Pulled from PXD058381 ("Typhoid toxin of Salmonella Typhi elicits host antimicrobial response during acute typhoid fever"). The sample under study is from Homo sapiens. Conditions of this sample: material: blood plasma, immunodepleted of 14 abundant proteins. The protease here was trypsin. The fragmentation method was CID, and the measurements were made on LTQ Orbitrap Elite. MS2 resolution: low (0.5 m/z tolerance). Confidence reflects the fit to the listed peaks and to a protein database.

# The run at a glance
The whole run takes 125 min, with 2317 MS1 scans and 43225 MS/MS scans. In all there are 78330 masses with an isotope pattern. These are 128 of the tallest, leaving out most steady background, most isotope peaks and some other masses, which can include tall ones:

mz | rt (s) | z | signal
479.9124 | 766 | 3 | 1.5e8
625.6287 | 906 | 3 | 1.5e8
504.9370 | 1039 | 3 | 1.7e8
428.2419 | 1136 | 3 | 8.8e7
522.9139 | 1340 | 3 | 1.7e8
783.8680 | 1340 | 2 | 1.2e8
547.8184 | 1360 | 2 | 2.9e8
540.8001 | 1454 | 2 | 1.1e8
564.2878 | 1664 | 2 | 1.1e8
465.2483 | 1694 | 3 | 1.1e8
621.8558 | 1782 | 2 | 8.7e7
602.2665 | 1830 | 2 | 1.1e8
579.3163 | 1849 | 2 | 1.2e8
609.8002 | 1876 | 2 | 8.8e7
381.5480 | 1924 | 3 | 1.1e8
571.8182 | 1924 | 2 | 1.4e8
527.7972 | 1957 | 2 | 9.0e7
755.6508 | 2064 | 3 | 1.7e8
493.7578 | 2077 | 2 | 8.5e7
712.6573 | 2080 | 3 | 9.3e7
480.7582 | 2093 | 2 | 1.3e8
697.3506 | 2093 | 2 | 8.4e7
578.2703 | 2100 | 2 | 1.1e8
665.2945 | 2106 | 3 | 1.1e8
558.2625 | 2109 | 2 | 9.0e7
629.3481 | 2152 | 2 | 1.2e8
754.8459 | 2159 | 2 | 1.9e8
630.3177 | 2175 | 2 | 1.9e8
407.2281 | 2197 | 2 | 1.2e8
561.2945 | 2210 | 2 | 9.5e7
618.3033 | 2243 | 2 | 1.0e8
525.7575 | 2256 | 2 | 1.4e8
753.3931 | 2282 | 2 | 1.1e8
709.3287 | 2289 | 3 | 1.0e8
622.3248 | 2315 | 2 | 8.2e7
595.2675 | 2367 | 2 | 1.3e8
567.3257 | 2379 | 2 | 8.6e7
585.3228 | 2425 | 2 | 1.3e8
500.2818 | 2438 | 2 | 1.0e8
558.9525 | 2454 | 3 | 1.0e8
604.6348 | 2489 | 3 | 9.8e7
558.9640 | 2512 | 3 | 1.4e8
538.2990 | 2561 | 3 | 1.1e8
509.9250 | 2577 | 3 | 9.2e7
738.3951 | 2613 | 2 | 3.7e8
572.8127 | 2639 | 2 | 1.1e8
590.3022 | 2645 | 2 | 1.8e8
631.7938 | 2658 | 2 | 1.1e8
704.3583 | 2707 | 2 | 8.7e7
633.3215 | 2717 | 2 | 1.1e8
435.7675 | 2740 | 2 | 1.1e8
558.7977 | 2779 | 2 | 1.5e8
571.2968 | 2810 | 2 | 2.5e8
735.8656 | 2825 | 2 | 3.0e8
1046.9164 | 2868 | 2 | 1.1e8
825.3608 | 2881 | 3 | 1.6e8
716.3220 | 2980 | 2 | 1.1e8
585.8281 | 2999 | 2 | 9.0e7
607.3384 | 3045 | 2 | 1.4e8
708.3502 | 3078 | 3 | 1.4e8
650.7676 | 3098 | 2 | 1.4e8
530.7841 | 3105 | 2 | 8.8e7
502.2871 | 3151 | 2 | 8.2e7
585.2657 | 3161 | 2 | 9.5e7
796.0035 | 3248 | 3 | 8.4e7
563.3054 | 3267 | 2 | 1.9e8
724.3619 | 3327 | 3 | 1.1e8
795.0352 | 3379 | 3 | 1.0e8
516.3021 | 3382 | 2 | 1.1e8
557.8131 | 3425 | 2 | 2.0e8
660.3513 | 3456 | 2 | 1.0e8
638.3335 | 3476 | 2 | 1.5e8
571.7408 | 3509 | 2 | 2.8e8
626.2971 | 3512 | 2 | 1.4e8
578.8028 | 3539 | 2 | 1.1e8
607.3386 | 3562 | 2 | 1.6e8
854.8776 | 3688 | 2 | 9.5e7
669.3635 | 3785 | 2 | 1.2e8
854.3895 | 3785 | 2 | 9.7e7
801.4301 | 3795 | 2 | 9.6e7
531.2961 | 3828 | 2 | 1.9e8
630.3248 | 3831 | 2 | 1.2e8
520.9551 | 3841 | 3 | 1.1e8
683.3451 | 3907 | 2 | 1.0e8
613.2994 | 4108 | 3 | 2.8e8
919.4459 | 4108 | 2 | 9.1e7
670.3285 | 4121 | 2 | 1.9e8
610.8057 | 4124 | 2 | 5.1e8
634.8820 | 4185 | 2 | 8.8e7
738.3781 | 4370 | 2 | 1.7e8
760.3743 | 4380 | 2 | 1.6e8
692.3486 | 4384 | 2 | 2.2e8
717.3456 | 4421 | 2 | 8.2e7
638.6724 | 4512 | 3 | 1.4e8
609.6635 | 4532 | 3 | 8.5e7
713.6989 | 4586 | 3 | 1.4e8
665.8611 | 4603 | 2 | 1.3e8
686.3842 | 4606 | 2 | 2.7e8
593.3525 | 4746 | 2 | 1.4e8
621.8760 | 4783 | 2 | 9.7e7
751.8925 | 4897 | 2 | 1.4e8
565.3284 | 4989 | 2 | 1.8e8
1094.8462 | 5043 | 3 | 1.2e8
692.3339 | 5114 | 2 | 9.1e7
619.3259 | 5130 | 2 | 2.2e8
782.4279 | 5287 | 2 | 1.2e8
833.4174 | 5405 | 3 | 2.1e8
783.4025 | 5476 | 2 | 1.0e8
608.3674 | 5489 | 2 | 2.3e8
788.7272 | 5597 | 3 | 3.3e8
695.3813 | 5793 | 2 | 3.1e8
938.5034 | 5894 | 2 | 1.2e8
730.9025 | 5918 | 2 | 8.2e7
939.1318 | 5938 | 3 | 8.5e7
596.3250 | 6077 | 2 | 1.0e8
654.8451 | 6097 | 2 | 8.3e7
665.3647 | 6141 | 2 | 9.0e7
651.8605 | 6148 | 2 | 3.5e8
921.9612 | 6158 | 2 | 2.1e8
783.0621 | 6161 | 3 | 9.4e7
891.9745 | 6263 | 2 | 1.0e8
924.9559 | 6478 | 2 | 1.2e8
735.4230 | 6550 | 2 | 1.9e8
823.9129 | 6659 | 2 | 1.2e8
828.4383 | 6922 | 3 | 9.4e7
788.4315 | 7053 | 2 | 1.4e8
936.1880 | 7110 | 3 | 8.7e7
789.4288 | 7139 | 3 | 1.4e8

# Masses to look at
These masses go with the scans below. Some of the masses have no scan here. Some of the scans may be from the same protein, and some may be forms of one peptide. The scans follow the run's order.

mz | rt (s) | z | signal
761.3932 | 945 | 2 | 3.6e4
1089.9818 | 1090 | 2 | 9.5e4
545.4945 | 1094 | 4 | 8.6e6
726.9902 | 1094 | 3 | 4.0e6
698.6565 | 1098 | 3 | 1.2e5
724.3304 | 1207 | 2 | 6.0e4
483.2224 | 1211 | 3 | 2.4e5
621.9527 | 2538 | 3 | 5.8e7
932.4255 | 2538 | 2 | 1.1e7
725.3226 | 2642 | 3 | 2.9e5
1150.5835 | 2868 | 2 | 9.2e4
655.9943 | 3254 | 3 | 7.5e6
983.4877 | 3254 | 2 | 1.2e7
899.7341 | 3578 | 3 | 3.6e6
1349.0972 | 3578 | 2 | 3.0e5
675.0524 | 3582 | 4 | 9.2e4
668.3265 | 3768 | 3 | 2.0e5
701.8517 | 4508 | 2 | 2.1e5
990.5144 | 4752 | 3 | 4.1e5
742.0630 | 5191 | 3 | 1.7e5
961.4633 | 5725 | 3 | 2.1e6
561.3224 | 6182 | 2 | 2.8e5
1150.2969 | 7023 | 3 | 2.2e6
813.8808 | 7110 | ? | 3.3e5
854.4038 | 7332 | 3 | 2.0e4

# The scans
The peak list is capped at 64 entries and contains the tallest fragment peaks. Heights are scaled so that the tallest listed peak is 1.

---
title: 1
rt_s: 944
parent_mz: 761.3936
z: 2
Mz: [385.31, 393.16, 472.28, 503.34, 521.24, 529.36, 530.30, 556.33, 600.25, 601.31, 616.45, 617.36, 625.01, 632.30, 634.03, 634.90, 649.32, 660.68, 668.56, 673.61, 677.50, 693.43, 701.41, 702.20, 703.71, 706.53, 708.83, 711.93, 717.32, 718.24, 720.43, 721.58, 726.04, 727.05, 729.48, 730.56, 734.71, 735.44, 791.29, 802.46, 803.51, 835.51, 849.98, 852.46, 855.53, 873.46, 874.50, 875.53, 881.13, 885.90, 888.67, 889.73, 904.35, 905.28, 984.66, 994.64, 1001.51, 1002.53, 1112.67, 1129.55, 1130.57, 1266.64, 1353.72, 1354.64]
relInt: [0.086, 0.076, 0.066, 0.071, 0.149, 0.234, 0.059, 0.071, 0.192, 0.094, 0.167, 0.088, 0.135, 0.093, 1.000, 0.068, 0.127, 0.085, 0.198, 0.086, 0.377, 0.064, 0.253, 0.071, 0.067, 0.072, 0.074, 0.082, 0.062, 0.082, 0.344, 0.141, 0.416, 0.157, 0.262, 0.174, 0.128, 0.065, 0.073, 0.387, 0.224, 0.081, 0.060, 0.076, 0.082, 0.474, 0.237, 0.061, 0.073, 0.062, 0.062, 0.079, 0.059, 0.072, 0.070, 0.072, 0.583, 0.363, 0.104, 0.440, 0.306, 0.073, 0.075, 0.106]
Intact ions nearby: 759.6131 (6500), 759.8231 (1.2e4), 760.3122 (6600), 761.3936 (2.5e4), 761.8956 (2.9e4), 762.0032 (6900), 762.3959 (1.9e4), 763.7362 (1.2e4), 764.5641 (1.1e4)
Call: APSHQQATTAGSPLR
Est. probability: 99%
From: Coagulation factor V (F5, P12259)
Ion assignments: 385.31 [y(3)], 472.28 [y(4)], 529.36 [y(5)], 600.25 [y(6)], 701.41 [y(7)], 802.46 [y(8)], 873.46 [y(9)], 1001.51 [y(10)], 1129.55 [y(11)], 1266.64 [y(12)], 634.03 [y(12)++], 1353.72 [y(13)], 677.50 [y(13)++], 726.04 [y(14)++], 393.16 [b(4)], 521.24 [b(5)], 649.32 [b(6)], 720.43 [b(7)], 855.53 [y(9)-H2O], 984.66 [y(10)-NH3], 1112.67 [y(11)-NH3], 556.33 [y(11)-H2O++], 625.01 [y(12)-H2O++], 668.56 [y(13)-H2O++], 503.34 [b(5)-H2O], 632.30 [b(6)-NH3], 904.35 [b(9)-H2O], 530.30 [y(5) iso1], 601.31 [y(6) iso1], 721.58 [b(7) iso1], 803.51 [y(8) iso1], 874.50 [y(9) iso1], 1002.53 [y(10) iso1], 1130.57 [y(11) iso1]

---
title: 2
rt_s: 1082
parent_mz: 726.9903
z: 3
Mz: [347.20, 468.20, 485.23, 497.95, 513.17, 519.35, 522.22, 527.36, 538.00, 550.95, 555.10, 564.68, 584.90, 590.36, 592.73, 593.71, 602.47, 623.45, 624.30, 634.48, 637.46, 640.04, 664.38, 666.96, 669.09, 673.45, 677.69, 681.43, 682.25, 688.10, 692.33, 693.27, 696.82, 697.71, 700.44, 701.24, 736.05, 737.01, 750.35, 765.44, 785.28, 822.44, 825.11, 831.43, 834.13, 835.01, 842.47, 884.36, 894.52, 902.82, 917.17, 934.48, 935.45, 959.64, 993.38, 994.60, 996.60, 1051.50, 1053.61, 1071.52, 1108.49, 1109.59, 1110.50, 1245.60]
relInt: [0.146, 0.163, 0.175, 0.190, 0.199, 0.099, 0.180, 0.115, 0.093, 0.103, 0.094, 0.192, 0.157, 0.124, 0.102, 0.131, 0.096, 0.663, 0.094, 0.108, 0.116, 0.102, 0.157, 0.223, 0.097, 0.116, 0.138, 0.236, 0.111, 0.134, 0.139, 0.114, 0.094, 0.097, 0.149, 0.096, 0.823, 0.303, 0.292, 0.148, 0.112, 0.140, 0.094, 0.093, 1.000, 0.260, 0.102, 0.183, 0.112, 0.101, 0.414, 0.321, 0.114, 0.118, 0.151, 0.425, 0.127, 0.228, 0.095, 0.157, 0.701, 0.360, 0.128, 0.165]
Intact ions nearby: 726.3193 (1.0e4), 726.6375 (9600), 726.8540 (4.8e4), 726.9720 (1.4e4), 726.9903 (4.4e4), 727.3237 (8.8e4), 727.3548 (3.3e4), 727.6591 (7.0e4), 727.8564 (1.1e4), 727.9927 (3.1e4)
Call: TC(cam)NHPVPQHGGPFC(cam)AGDATR
Est. probability: 99%
From: Properdin (CFP, P27918)
Ion assignments: 347.20 [y(3)], 519.35 [y(5)], 590.36 [y(6)], 750.35 [y(7)], 994.60 [y(9)], 497.95 [y(9)++], 1051.50 [y(10)], 1108.49 [y(11)], 1245.60 [y(12)], 623.45 [y(12)++], 736.05 [y(14)++], 834.13 [y(16)++], 959.64 [y(18)++], 513.17 [b(4)], 934.48 [b(8)], 1071.52 [b(9)], 917.17 [b(17)++], 692.33 [b(6)-NH3], 935.45 [b(8) iso1], 1109.59 [y(11) iso1]

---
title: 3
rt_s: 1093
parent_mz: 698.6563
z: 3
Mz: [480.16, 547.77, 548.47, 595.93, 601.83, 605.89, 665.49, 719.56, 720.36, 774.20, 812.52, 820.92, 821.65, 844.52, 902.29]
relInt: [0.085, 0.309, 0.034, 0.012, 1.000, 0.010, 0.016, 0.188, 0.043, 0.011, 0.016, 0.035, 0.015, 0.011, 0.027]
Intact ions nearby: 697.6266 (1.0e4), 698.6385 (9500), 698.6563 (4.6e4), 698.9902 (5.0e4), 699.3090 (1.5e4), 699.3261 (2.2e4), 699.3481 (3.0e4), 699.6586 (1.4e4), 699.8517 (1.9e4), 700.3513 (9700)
Call: no confident match

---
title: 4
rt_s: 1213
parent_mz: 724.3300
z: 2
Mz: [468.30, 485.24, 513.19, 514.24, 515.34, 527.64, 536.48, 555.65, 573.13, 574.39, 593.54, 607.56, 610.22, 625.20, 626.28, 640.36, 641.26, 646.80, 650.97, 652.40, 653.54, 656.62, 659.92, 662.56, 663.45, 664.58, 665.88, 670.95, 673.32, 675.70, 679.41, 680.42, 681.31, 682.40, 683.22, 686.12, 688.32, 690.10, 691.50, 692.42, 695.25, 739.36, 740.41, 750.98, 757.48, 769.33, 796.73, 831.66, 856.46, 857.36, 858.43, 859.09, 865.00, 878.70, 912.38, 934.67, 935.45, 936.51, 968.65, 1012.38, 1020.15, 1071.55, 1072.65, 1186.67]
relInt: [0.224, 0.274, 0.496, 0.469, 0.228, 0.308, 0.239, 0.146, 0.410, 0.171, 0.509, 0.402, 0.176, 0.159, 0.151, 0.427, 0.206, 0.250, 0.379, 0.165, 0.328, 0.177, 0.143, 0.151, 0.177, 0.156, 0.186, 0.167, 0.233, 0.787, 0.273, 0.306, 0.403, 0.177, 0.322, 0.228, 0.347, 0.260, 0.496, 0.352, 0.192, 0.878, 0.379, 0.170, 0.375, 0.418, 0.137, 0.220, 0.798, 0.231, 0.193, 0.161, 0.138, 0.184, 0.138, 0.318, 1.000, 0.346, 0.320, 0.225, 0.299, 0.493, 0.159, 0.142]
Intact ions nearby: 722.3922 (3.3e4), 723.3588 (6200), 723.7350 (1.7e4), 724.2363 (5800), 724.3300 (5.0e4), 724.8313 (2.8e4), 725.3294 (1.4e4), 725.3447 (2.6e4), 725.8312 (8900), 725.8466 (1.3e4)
Call: TC(cam)NHPVPQHGGPF
Est. probability: 99%
From: Properdin (CFP, P27918)
Ion assignments: 739.36 [y(7)], 935.45 [y(9)], 1186.67 [y(11)], 513.19 [b(4)], 610.22 [b(5)], 1071.55 [b(9)], 485.24 [a(4)], 740.41 [y(7) iso1], 936.51 [y(9) iso1]

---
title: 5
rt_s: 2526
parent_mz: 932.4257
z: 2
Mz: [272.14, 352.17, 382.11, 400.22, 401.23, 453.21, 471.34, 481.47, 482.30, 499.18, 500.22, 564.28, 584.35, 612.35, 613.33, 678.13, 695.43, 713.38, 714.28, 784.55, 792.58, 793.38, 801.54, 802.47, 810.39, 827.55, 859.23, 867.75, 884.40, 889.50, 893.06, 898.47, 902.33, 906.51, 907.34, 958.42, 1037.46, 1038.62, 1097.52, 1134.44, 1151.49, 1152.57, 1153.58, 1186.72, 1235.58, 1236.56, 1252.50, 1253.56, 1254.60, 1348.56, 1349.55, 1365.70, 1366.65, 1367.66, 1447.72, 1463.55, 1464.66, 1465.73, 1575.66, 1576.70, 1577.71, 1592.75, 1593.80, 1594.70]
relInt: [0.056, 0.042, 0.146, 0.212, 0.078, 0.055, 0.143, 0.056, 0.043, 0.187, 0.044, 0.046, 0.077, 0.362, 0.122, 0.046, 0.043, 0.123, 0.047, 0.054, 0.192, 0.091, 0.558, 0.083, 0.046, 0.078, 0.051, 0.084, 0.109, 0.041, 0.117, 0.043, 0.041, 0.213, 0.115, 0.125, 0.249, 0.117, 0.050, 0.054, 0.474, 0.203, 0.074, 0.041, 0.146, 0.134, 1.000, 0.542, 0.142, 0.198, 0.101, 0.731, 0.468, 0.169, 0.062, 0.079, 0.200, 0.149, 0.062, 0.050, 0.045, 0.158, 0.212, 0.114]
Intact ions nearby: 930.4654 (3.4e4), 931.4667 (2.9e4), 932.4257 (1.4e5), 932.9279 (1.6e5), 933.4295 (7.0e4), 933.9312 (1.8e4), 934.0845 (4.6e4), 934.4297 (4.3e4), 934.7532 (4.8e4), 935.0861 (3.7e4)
Call: FDHVITNMNNNYEPR
Est. probability: 99%
From: Complement C1q subcomponent subunit B (C1QB, P02746)
Ion assignments: 272.14 [y(2)], 564.28 [y(4)], 678.13 [y(5)], 906.51 [y(7)], 1037.46 [y(8)], 1151.49 [y(9)], 1252.50 [y(10)], 1365.70 [y(11)], 1464.66 [y(12)], 801.54 [y(13)++], 859.23 [y(14)++], 400.22 [b(3)], 499.18 [b(4)], 612.35 [b(5)], 713.38 [b(6)], 827.55 [b(7)], 958.42 [b(8)], 1186.72 [b(10)], 1463.55 [b(12)], 1592.75 [b(13)], 889.50 [y(7)-NH3], 1134.44 [y(9)-NH3], 1235.58 [y(10)-NH3], 1348.56 [y(11)-NH3], 1447.72 [y(12)-NH3], 382.11 [b(3)-H2O], 695.43 [b(6)-H2O], 810.39 [b(7)-NH3], 1575.66 [b(13)-NH3], 471.34 [a(4)], 584.35 [a(5)], 792.58 [y(6) or y(13)-H2O++], 500.22 [b(4) iso1], 613.33 [b(5) iso1], 714.28 [b(6) iso1], 907.34 [y(7) iso1], 1038.62 [y(8) iso1], 1152.57 [y(9) iso1], 1236.56 [y(10)-NH3 iso1], 1253.56 [y(10) iso1], 1349.55 [y(11)-NH3 iso1], 1366.65 [y(11) iso1], 1465.73 [y(12) iso1], 1576.70 [b(13)-NH3 iso1]

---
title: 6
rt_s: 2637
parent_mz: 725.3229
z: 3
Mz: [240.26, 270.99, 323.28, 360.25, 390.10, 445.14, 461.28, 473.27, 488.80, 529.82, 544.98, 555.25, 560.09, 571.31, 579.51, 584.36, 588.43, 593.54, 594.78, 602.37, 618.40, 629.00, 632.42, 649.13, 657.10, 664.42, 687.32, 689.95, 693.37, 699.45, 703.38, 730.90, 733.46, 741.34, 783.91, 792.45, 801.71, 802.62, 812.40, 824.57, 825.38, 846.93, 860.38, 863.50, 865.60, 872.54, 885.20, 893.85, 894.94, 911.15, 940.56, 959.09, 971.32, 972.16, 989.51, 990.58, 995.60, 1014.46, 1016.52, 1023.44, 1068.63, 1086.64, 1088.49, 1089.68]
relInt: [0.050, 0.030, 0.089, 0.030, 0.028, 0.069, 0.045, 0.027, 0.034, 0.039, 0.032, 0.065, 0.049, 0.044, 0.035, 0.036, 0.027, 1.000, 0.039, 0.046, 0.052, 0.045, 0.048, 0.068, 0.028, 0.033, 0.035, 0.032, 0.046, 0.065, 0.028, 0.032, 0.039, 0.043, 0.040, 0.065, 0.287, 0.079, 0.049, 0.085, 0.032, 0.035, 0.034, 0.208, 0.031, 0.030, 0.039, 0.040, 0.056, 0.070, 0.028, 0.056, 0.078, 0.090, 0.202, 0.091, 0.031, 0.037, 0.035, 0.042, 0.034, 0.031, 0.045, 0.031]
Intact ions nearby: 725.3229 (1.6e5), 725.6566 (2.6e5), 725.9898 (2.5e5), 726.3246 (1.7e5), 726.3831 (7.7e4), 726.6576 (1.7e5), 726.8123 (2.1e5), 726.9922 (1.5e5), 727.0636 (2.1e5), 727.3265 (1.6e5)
Call: C(pyrocam)EDGKWTEPPKC(cam)IEGQEK
Est. probability: 70%
Also possible: another sequence or form 30%
From: Coagulation factor XIII B chain (F13B, P05160), if the peptide is right
Ion assignments: 461.28 [y(4)], 703.38 [y(6)], 863.50 [y(7)], 1088.49 [y(9)], 544.98 [y(9)++], 593.54 [y(10)++], 801.71 [y(13)++], 865.60 [y(14)++], 445.14 [b(4)], 860.38 [b(7)], 989.51 [b(8)], 1086.64 [b(9)], 555.25 [b(5)-H2O], 741.34 [b(6)-H2O], 360.25 [a(3)], 990.58 [b(8) iso1], 1089.68 [y(9) iso1]

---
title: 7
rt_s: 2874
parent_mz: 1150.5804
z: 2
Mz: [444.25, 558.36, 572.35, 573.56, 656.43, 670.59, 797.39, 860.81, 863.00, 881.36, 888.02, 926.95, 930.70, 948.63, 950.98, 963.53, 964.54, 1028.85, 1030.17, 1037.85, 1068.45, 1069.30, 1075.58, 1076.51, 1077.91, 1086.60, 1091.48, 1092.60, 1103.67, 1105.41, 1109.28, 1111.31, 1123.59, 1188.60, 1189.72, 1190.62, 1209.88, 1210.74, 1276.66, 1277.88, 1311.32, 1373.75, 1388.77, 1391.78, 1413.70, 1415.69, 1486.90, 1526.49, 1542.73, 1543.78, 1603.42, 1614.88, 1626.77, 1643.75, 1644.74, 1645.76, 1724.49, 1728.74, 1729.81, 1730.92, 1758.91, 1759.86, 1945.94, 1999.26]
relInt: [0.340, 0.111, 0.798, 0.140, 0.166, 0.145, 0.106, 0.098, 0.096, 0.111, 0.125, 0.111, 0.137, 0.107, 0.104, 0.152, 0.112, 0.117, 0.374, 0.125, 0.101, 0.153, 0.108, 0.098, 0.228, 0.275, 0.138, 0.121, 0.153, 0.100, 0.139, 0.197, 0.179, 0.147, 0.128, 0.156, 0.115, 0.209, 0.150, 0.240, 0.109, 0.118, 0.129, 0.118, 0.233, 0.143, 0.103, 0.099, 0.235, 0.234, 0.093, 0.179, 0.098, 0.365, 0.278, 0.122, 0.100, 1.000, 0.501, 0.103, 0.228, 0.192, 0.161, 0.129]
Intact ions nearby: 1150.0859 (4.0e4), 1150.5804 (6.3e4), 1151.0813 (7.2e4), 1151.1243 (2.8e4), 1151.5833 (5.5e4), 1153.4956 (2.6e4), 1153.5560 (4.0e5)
Call: KLISVDTEHSNIYLQN(deam)GPDR
Est. probability: 40%
Also possible: KLISVDTEHSNIYLQ(deam)NGPDR 20%; KLISVDTEHSN(deam)IYLQNGPDR 5%; another sequence or form 35%
The site of the modification is ambiguous.
From: Ceruloplasmin (CP, P00450), if the peptide is right
Ion assignments (top candidate): 444.25 [y(4)], 963.53 [y(8)], 1190.62 [y(10)], 1543.78 [y(13)], 1759.86 [y(15)], 1945.94 [y(17)], 1030.17 [y(18)++], 1086.60 [y(19)++], 656.43 [b(6)], 1626.77 [y(14)-H2O], 964.54 [y(8) iso1]

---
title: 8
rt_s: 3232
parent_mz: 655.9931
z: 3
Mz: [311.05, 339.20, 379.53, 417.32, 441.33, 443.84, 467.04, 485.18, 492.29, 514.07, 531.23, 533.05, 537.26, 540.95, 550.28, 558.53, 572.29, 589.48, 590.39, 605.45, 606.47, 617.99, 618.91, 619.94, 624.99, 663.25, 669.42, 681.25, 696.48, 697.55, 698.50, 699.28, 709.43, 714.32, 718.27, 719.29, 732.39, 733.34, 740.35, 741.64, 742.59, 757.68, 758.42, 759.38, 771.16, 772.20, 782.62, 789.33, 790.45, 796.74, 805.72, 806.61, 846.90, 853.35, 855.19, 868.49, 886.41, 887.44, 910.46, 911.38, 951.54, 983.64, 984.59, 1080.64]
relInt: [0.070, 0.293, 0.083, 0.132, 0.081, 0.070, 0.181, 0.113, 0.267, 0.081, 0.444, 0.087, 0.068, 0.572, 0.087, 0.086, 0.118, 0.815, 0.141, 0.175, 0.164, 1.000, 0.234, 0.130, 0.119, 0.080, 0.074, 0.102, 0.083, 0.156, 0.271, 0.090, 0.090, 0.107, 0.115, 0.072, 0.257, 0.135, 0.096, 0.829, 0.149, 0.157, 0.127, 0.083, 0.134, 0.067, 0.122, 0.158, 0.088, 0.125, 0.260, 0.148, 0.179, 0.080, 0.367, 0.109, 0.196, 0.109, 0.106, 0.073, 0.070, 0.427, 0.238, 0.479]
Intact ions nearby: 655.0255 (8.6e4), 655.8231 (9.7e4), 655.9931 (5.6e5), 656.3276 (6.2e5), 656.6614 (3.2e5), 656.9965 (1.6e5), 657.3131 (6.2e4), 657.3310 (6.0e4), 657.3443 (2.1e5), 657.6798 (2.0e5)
Call: EQVQSC(cam)GPPPELLNGNVK
Est. probability: 99%
From: Complement factor H (CFH, P08603)
Ion assignments: 417.32 [y(4)], 531.23 [y(5)], 757.68 [y(7)], 379.53 [y(7)++], 983.64 [y(9)], 1080.64 [y(10)], 589.48 [y(11)++], 617.99 [y(12)++], 741.64 [y(14)++], 805.72 [y(15)++], 855.19 [y(16)++], 485.18 [b(4)], 572.29 [b(5)], 732.39 [b(6)], 789.33 [b(7)], 605.45 [b(11)++], 339.20 [b(3)-H2O], 714.32 [b(6)-H2O], 492.29 [y(9)++ or b(9)++], 540.95 [b(10)++ or y(10)++], 868.49 [b(8)-H2O or y(8)-H2O], 886.41 [b(8) or y(8)], 733.34 [b(6) iso1], 790.45 [b(7) iso1], 984.59 [y(9) iso1]

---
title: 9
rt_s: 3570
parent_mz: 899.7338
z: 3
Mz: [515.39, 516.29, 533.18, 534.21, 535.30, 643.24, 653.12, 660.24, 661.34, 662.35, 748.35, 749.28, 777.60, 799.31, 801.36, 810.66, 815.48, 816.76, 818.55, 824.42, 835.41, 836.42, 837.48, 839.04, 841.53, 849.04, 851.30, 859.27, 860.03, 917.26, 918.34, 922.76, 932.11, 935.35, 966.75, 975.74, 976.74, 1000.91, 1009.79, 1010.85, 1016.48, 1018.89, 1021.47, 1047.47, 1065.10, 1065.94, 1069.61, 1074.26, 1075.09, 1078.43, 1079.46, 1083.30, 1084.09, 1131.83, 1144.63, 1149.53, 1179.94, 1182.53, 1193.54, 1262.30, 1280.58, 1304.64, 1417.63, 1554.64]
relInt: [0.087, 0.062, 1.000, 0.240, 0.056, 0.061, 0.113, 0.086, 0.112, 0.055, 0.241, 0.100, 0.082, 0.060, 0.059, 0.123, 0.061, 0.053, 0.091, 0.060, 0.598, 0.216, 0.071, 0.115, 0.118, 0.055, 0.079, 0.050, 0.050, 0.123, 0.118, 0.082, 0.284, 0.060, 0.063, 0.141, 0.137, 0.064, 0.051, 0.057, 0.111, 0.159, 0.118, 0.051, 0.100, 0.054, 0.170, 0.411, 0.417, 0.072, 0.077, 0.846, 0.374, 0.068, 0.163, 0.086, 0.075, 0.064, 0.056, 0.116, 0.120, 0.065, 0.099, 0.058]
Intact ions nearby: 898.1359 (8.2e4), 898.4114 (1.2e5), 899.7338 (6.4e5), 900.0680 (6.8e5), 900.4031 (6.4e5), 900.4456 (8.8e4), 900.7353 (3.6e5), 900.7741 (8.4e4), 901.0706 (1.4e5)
Call: TTGGKDEEVVQC(cam)LSDGWSSQPTC(cam)R
Est. probability: 99%
From: Coagulation factor XIII B chain (F13B, P05160)
Ion assignments: 533.18 [y(4)], 661.34 [y(5)], 748.35 [y(6)], 835.41 [y(7)], 1021.47 [y(8)], 1078.43 [y(9)], 1193.54 [y(10)], 1280.58 [y(11)], 777.60 [y(13)++], 841.53 [y(14)++], 1069.61 [y(18)++], 1016.48 [b(10)], 1144.63 [b(11)], 1304.64 [b(12)], 653.12 [b(12)++], 1417.63 [b(13)], 810.66 [b(15)++], 839.04 [b(16)++], 932.11 [b(17)++], 975.74 [b(18)++], 1018.89 [b(19)++], 1083.30 [b(20)++], 1262.30 [b(23)++], 643.24 [y(5)-H2O], 1074.26 [b(20)-H2O++], 534.21 [y(4) iso1], 662.35 [y(5) iso1], 749.28 [y(6) iso1], 836.42 [y(7) iso1]

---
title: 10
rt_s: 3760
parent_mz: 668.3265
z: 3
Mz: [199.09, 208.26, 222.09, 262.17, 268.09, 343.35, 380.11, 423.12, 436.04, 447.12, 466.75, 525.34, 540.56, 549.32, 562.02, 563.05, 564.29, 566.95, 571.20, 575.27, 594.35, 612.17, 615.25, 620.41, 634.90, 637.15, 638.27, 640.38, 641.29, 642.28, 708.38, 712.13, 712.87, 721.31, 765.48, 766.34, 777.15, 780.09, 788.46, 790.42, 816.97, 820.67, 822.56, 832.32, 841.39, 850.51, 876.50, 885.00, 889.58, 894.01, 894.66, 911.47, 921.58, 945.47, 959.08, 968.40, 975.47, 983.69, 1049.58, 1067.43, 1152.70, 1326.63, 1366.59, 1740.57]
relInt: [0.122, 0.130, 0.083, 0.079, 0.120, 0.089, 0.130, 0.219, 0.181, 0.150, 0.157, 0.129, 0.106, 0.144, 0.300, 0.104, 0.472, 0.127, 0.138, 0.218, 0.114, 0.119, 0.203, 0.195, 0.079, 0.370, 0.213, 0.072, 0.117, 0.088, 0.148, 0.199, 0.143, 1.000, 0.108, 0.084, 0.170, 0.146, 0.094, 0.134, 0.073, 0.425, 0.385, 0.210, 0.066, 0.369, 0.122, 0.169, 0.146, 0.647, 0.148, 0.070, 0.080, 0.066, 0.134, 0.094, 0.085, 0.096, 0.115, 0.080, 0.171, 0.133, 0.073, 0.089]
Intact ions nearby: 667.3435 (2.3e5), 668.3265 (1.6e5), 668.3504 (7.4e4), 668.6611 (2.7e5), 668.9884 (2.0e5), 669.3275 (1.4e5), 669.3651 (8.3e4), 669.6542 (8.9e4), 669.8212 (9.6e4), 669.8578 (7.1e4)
Call: DTSC(cam)VNPPT(-h2o)VQNAYIVSR
Est. probability: 85%
Also possible: another sequence or form 15%
From: Complement factor H (CFH, P08603)
Ion assignments: 262.17 [y(2)], 637.15 [y(5)], 708.38 [y(6)], 822.56 [y(7)], 1049.58 [y(9)], 525.34 [y(9)++], 566.95 [y(10)++], 615.25 [y(11)++], 1326.63 [y(12)], 721.31 [y(13)++], 850.51 [y(15)++], 894.01 [y(16)++], 1366.59 [b(13)], 765.48 [b(14)++], 620.41 [y(5)-NH3], 841.39 [y(15)-H2O++], 885.00 [y(16)-H2O++], 199.09 [b(2)-H2O], 436.04 [a(4) or b(8)++]

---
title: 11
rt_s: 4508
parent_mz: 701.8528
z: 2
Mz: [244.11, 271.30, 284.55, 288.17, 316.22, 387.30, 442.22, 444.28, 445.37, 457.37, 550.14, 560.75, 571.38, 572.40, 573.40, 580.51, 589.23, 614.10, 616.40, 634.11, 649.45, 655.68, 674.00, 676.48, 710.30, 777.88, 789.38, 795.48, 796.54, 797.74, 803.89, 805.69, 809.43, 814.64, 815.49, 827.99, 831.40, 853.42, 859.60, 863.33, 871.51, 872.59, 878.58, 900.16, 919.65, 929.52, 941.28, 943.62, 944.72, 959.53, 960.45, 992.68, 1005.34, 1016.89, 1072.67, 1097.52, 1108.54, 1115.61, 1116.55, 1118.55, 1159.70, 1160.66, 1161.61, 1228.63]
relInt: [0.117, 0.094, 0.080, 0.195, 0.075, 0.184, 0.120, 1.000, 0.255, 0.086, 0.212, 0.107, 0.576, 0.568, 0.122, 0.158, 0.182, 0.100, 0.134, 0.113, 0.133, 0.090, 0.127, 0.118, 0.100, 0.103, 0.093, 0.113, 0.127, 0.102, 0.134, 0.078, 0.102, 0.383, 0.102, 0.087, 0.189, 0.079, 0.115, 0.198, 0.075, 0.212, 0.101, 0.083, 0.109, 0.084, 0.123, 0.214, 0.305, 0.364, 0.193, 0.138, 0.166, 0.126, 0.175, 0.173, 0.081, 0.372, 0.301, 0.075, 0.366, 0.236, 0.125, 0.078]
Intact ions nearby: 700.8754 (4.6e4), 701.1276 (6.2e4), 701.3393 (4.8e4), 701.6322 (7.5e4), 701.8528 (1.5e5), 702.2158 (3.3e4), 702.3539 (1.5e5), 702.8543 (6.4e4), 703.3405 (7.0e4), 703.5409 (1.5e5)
Call: GWSEEELQGVLR
Est. probability: 99%
From: Dipeptidase 2 (DPEP2, Q9H4A9)
Ion assignments: 288.17 [y(2)], 387.30 [y(3)], 444.28 [y(4)], 814.64 [y(7)], 943.62 [y(8)], 1072.67 [y(9)], 1159.70 [y(10)], 580.51 [y(10)++], 244.11 [b(2)], 589.23 [b(5)], 831.40 [b(7)], 959.53 [b(8)], 1115.61 [b(10)], 1228.63 [b(11)], 796.54 [y(7)-H2O], 442.22 [b(4)-H2O], 1097.52 [b(10)-H2O], 571.38 [b(5)-H2O or y(10)-H2O++], 445.37 [y(4) iso1], 815.49 [y(7) iso1], 960.45 [b(8) iso1], 1116.55 [b(10) iso1], 1160.66 [y(10) iso1]

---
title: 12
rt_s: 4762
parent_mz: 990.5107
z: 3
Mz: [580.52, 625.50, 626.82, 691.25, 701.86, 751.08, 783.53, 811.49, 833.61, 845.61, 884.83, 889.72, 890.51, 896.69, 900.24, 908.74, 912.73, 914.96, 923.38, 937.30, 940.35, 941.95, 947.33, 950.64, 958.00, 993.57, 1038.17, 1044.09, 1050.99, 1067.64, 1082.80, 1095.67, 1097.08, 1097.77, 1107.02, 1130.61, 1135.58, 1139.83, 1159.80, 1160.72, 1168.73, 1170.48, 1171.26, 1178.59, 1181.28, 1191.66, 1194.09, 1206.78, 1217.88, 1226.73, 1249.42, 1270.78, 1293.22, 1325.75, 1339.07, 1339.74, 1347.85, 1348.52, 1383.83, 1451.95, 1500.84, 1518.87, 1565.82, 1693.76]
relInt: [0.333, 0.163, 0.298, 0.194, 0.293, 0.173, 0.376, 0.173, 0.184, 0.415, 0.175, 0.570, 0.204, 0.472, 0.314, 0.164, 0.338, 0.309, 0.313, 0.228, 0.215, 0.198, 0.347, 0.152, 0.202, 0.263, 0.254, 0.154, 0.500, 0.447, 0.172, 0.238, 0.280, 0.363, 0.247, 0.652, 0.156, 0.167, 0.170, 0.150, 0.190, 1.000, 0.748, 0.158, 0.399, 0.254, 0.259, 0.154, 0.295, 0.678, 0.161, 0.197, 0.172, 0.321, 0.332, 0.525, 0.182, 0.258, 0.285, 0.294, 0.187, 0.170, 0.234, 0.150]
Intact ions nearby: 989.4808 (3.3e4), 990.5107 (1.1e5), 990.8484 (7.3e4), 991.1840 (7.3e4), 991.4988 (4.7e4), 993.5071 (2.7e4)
Call: Q(deam)AAGSGHLLALGTPENPSWLSLHLQDQK
Est. probability: 35%
Also possible: another sequence or form 65%
From: Sex hormone-binding globulin (SHBG, P04278), if the peptide is right
Ion assignments: 1451.95 [y(12)], 1565.82 [y(13)], 783.53 [y(13)++], 896.69 [y(15)++], 947.33 [y(16)++], 1067.64 [y(19)++], 1249.42 [y(22)++], 900.24 [y(25)+++], 1178.59 [b(13)], 1518.87 [b(16)], 1170.48 [b(23)++], 1226.73 [b(24)++], 1348.52 [b(26)++], 1500.84 [b(16)-H2O], 751.08 [b(16)-H2O++], 1217.88 [b(24)-H2O++]

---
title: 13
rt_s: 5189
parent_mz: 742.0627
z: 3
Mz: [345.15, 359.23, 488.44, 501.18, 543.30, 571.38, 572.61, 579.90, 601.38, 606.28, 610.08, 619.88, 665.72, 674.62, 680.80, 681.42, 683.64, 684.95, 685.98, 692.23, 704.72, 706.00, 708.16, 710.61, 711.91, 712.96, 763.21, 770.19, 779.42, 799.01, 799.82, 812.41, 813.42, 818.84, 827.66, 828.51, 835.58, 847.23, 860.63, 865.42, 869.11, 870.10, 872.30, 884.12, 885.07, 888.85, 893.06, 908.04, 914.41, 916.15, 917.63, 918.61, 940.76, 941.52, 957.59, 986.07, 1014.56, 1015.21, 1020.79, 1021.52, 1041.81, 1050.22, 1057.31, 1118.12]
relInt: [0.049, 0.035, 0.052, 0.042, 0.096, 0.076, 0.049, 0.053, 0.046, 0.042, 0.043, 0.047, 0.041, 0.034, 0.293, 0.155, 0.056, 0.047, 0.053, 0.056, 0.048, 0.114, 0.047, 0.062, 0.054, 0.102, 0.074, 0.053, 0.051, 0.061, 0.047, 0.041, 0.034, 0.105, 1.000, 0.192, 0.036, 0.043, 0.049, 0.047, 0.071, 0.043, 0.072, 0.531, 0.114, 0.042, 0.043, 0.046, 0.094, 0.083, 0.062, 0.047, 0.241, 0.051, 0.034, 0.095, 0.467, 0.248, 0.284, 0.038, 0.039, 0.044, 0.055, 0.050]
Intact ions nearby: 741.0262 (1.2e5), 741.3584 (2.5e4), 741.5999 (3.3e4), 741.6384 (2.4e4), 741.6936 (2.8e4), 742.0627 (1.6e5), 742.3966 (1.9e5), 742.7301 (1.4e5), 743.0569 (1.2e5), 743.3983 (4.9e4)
Call: LAC(cam)LIGVEGGHSLDNSLSILR
Est. probability: 99%
From: Dipeptidase 2 (DPEP2, Q9H4A9)
Ion assignments: 488.44 [y(4)], 601.38 [y(5)], 917.63 [y(8)], 684.95 [y(13)++], 799.01 [y(15)++], 827.66 [y(16)++], 884.12 [y(17)++], 940.76 [y(18)++], 1020.79 [y(19)++], 680.80 [y(19)+++], 345.15 [b(3)], 571.38 [b(5)], 711.91 [b(14)++], 812.41 [b(16)++], 869.11 [b(17)++], 543.30 [a(5)], 818.84 [y(16)-H2O++ or y(16)-NH3++]

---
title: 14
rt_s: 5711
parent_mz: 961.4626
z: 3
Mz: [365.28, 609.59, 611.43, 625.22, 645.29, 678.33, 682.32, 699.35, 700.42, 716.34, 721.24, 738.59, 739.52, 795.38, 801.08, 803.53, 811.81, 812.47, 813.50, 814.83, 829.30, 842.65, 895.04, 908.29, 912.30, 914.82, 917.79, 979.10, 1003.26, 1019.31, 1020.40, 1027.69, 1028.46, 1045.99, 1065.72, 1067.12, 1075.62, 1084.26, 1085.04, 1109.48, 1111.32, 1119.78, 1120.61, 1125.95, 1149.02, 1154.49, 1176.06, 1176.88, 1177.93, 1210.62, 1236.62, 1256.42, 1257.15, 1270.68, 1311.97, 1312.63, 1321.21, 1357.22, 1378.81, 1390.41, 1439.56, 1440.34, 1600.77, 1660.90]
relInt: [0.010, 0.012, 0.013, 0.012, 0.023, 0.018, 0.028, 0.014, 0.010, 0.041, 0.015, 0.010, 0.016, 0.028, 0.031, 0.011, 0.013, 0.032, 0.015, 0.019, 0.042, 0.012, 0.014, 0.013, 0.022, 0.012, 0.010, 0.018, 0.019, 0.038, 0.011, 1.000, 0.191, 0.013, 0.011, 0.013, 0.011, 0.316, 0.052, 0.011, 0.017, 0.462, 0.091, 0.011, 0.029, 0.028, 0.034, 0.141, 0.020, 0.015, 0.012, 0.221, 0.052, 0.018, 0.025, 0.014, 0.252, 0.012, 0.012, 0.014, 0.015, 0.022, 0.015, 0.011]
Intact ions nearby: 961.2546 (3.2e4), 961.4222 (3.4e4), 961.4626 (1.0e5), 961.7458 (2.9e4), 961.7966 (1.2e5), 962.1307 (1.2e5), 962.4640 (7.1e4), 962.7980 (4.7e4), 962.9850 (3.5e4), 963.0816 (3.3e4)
Call: NQEC(cam)IALPENIC(cam)GIGWHLVGNSC(cam)LK
Est. probability: 99%
From: Attractin (ATRN, O75882)
Ion assignments: 801.08 [y(14)++], 1084.26 [y(19)++], 1119.78 [y(20)++], 1176.06 [y(21)++], 1256.42 [y(22)++], 645.29 [b(5)], 716.34 [b(6)], 829.30 [b(7)], 812.47 [b(7)-NH3], 1027.69 [y(9) or y(18)++], 813.50 [b(7)-NH3 iso1]

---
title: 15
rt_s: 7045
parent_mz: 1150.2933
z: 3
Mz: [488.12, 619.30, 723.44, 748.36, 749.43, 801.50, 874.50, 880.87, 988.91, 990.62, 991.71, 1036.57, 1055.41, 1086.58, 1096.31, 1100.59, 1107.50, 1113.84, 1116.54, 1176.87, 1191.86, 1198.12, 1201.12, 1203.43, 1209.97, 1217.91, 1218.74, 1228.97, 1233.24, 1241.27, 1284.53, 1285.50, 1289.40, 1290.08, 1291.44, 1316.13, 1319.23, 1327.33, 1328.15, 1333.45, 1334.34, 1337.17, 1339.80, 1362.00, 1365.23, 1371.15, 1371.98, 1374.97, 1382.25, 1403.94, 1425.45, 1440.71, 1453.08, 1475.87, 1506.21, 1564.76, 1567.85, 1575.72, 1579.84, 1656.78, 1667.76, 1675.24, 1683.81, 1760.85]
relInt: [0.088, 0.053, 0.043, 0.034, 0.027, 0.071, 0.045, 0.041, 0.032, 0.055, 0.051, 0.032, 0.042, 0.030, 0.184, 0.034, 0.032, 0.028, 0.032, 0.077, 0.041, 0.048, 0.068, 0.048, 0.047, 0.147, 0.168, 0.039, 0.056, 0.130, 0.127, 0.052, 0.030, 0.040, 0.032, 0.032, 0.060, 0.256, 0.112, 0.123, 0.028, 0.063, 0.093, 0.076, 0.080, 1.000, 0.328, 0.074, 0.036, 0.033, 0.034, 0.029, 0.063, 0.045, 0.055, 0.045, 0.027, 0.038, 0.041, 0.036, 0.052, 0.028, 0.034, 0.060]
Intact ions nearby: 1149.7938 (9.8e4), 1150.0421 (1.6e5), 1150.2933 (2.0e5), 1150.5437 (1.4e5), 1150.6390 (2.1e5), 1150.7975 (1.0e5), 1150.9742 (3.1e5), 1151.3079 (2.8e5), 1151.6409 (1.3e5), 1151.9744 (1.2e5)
Call: LPRGLGGIPPPGQSGLAVASALVDISQQ(deam)M(ox)PIVYK with an M+2 precursor
Est. probability: 10%
Also possible: LPRGLGGIPPPGQSGLAVASALVDISQ(deam)QM(ox)PIVYK with an M+2 precursor 10%; LPRGLGGIPPPGQSGLAVASALVDISQQM(ox)PIVYK with an M+3 precursor 5%; another sequence or form 75%
Either deamidation, or the instrument picked a heavier isotope.
From: Attractin (ATRN, O75882), if the peptide is right
Ion assignments (top candidate): 619.30 [y(5)], 1284.53 [y(25)-H2O++], 1333.45 [y(26)-H2O++]

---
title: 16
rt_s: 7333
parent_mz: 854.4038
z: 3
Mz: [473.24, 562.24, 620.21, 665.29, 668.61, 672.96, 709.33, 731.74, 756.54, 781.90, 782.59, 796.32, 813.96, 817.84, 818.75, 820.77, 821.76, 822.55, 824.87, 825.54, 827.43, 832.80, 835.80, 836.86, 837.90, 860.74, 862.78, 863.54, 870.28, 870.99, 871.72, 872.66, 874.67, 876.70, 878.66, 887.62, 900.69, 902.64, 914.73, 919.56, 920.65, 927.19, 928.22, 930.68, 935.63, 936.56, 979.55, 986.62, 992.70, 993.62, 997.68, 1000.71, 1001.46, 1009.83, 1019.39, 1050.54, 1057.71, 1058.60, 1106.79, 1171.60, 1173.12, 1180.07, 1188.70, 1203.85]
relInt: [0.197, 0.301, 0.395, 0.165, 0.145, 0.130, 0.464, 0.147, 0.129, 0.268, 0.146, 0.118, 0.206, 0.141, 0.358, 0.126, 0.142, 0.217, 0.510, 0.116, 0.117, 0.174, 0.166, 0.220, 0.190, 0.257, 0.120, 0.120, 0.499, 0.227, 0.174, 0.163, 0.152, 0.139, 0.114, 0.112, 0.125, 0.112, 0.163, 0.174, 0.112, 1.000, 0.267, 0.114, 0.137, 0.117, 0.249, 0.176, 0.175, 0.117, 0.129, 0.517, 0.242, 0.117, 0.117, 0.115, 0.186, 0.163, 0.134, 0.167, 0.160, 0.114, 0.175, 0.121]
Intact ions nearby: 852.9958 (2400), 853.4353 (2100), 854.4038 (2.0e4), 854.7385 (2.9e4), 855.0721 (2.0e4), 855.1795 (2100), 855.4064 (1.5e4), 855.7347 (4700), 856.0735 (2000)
Call: N(deam)SLLGMEGANSIFSGFLLFPDMEA
Est. probability: 65%
Also possible: NSLLGMEGAN(deam)SIFSGFLLFPDMEA 20%; another sequence or form 15%
The site of the modification is ambiguous.
From: Complement C1q subcomponent subunit B (C1QB, P02746), if the peptide is right
Ion assignments (top candidate): 562.24 [y(5)], 709.33 [y(6)], 822.55 [y(7)], 935.63 [y(8)], 1188.70 [b(12)], 668.61 [b(13)++], 813.96 [b(16)++], 870.28 [b(17)++], 927.19 [b(18)++], 1000.71 [b(19)++], 1106.79 [b(21)++]

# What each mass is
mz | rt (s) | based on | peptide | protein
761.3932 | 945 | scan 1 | APSHQQATTAGSPLR | F5
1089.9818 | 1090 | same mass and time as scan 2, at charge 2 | TC(cam)NHPVPQHGGPFC(cam)AGDATR | CFP
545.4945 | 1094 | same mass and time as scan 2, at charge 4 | TC(cam)NHPVPQHGGPFC(cam)AGDATR | CFP
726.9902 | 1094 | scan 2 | TC(cam)NHPVPQHGGPFC(cam)AGDATR | CFP
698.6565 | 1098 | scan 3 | no label | -
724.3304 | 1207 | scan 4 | TC(cam)NHPVPQHGGPF | CFP
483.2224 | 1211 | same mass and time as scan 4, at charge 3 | TC(cam)NHPVPQHGGPF | CFP
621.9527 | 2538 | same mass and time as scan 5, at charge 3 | FDHVITNMNNNYEPR | C1QB
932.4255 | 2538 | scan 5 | FDHVITNMNNNYEPR | C1QB
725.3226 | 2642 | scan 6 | C(pyrocam)EDGKWTEPPKC(cam)IEGQEK (uncertain) | F13B, if the peptide is right
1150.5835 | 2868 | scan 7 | KLISVDTEHSNIYLQN(deam)GPDR (only a guess) | CP, if the peptide is right
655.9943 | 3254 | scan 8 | EQVQSC(cam)GPPPELLNGNVK | CFH
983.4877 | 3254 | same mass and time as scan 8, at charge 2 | EQVQSC(cam)GPPPELLNGNVK | CFH
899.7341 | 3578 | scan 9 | TTGGKDEEVVQC(cam)LSDGWSSQPTC(cam)R | F13B
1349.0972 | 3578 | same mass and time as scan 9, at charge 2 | TTGGKDEEVVQC(cam)LSDGWSSQPTC(cam)R | F13B
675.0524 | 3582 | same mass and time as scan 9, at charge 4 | TTGGKDEEVVQC(cam)LSDGWSSQPTC(cam)R | F13B
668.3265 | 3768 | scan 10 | DTSC(cam)VNPPT(-h2o)VQNAYIVSR | CFH
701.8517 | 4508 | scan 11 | GWSEEELQGVLR | DPEP2
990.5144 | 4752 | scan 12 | Q(deam)AAGSGHLLALGTPENPSWLSLHLQDQK (only a guess) | SHBG, if the peptide is right
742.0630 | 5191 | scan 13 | LAC(cam)LIGVEGGHSLDNSLSILR | DPEP2
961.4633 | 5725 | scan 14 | NQEC(cam)IALPENIC(cam)GIGWHLVGNSC(cam)LK | ATRN
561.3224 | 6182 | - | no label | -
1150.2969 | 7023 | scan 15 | LPRGLGGIPPPGQSGLAVASALVDISQQ(deam)M(ox)PIVYK with an M+2 precursor (only a guess) | ATRN, if the peptide is right
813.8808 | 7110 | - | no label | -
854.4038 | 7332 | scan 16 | N(deam)SLLGMEGANSIFSGFLLFPDMEA (uncertain) | C1QB, if the peptide is right

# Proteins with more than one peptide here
- Scans 2 and 4: 2 peptides of Properdin (CFP, P27918). These scans cover residues 283-302 of its 469 residues.
- Scans 8 and 10: 2 peptides of Complement factor H (CFH, P08603). These scans cover residues 625-642 and 1045-1062 of its 1231 residues.
- Scans 11 and 13: 2 peptides of Dipeptidase 2 (DPEP2, Q9H4A9). These scans cover residues 181-201 and 379-390 of its 486 residues.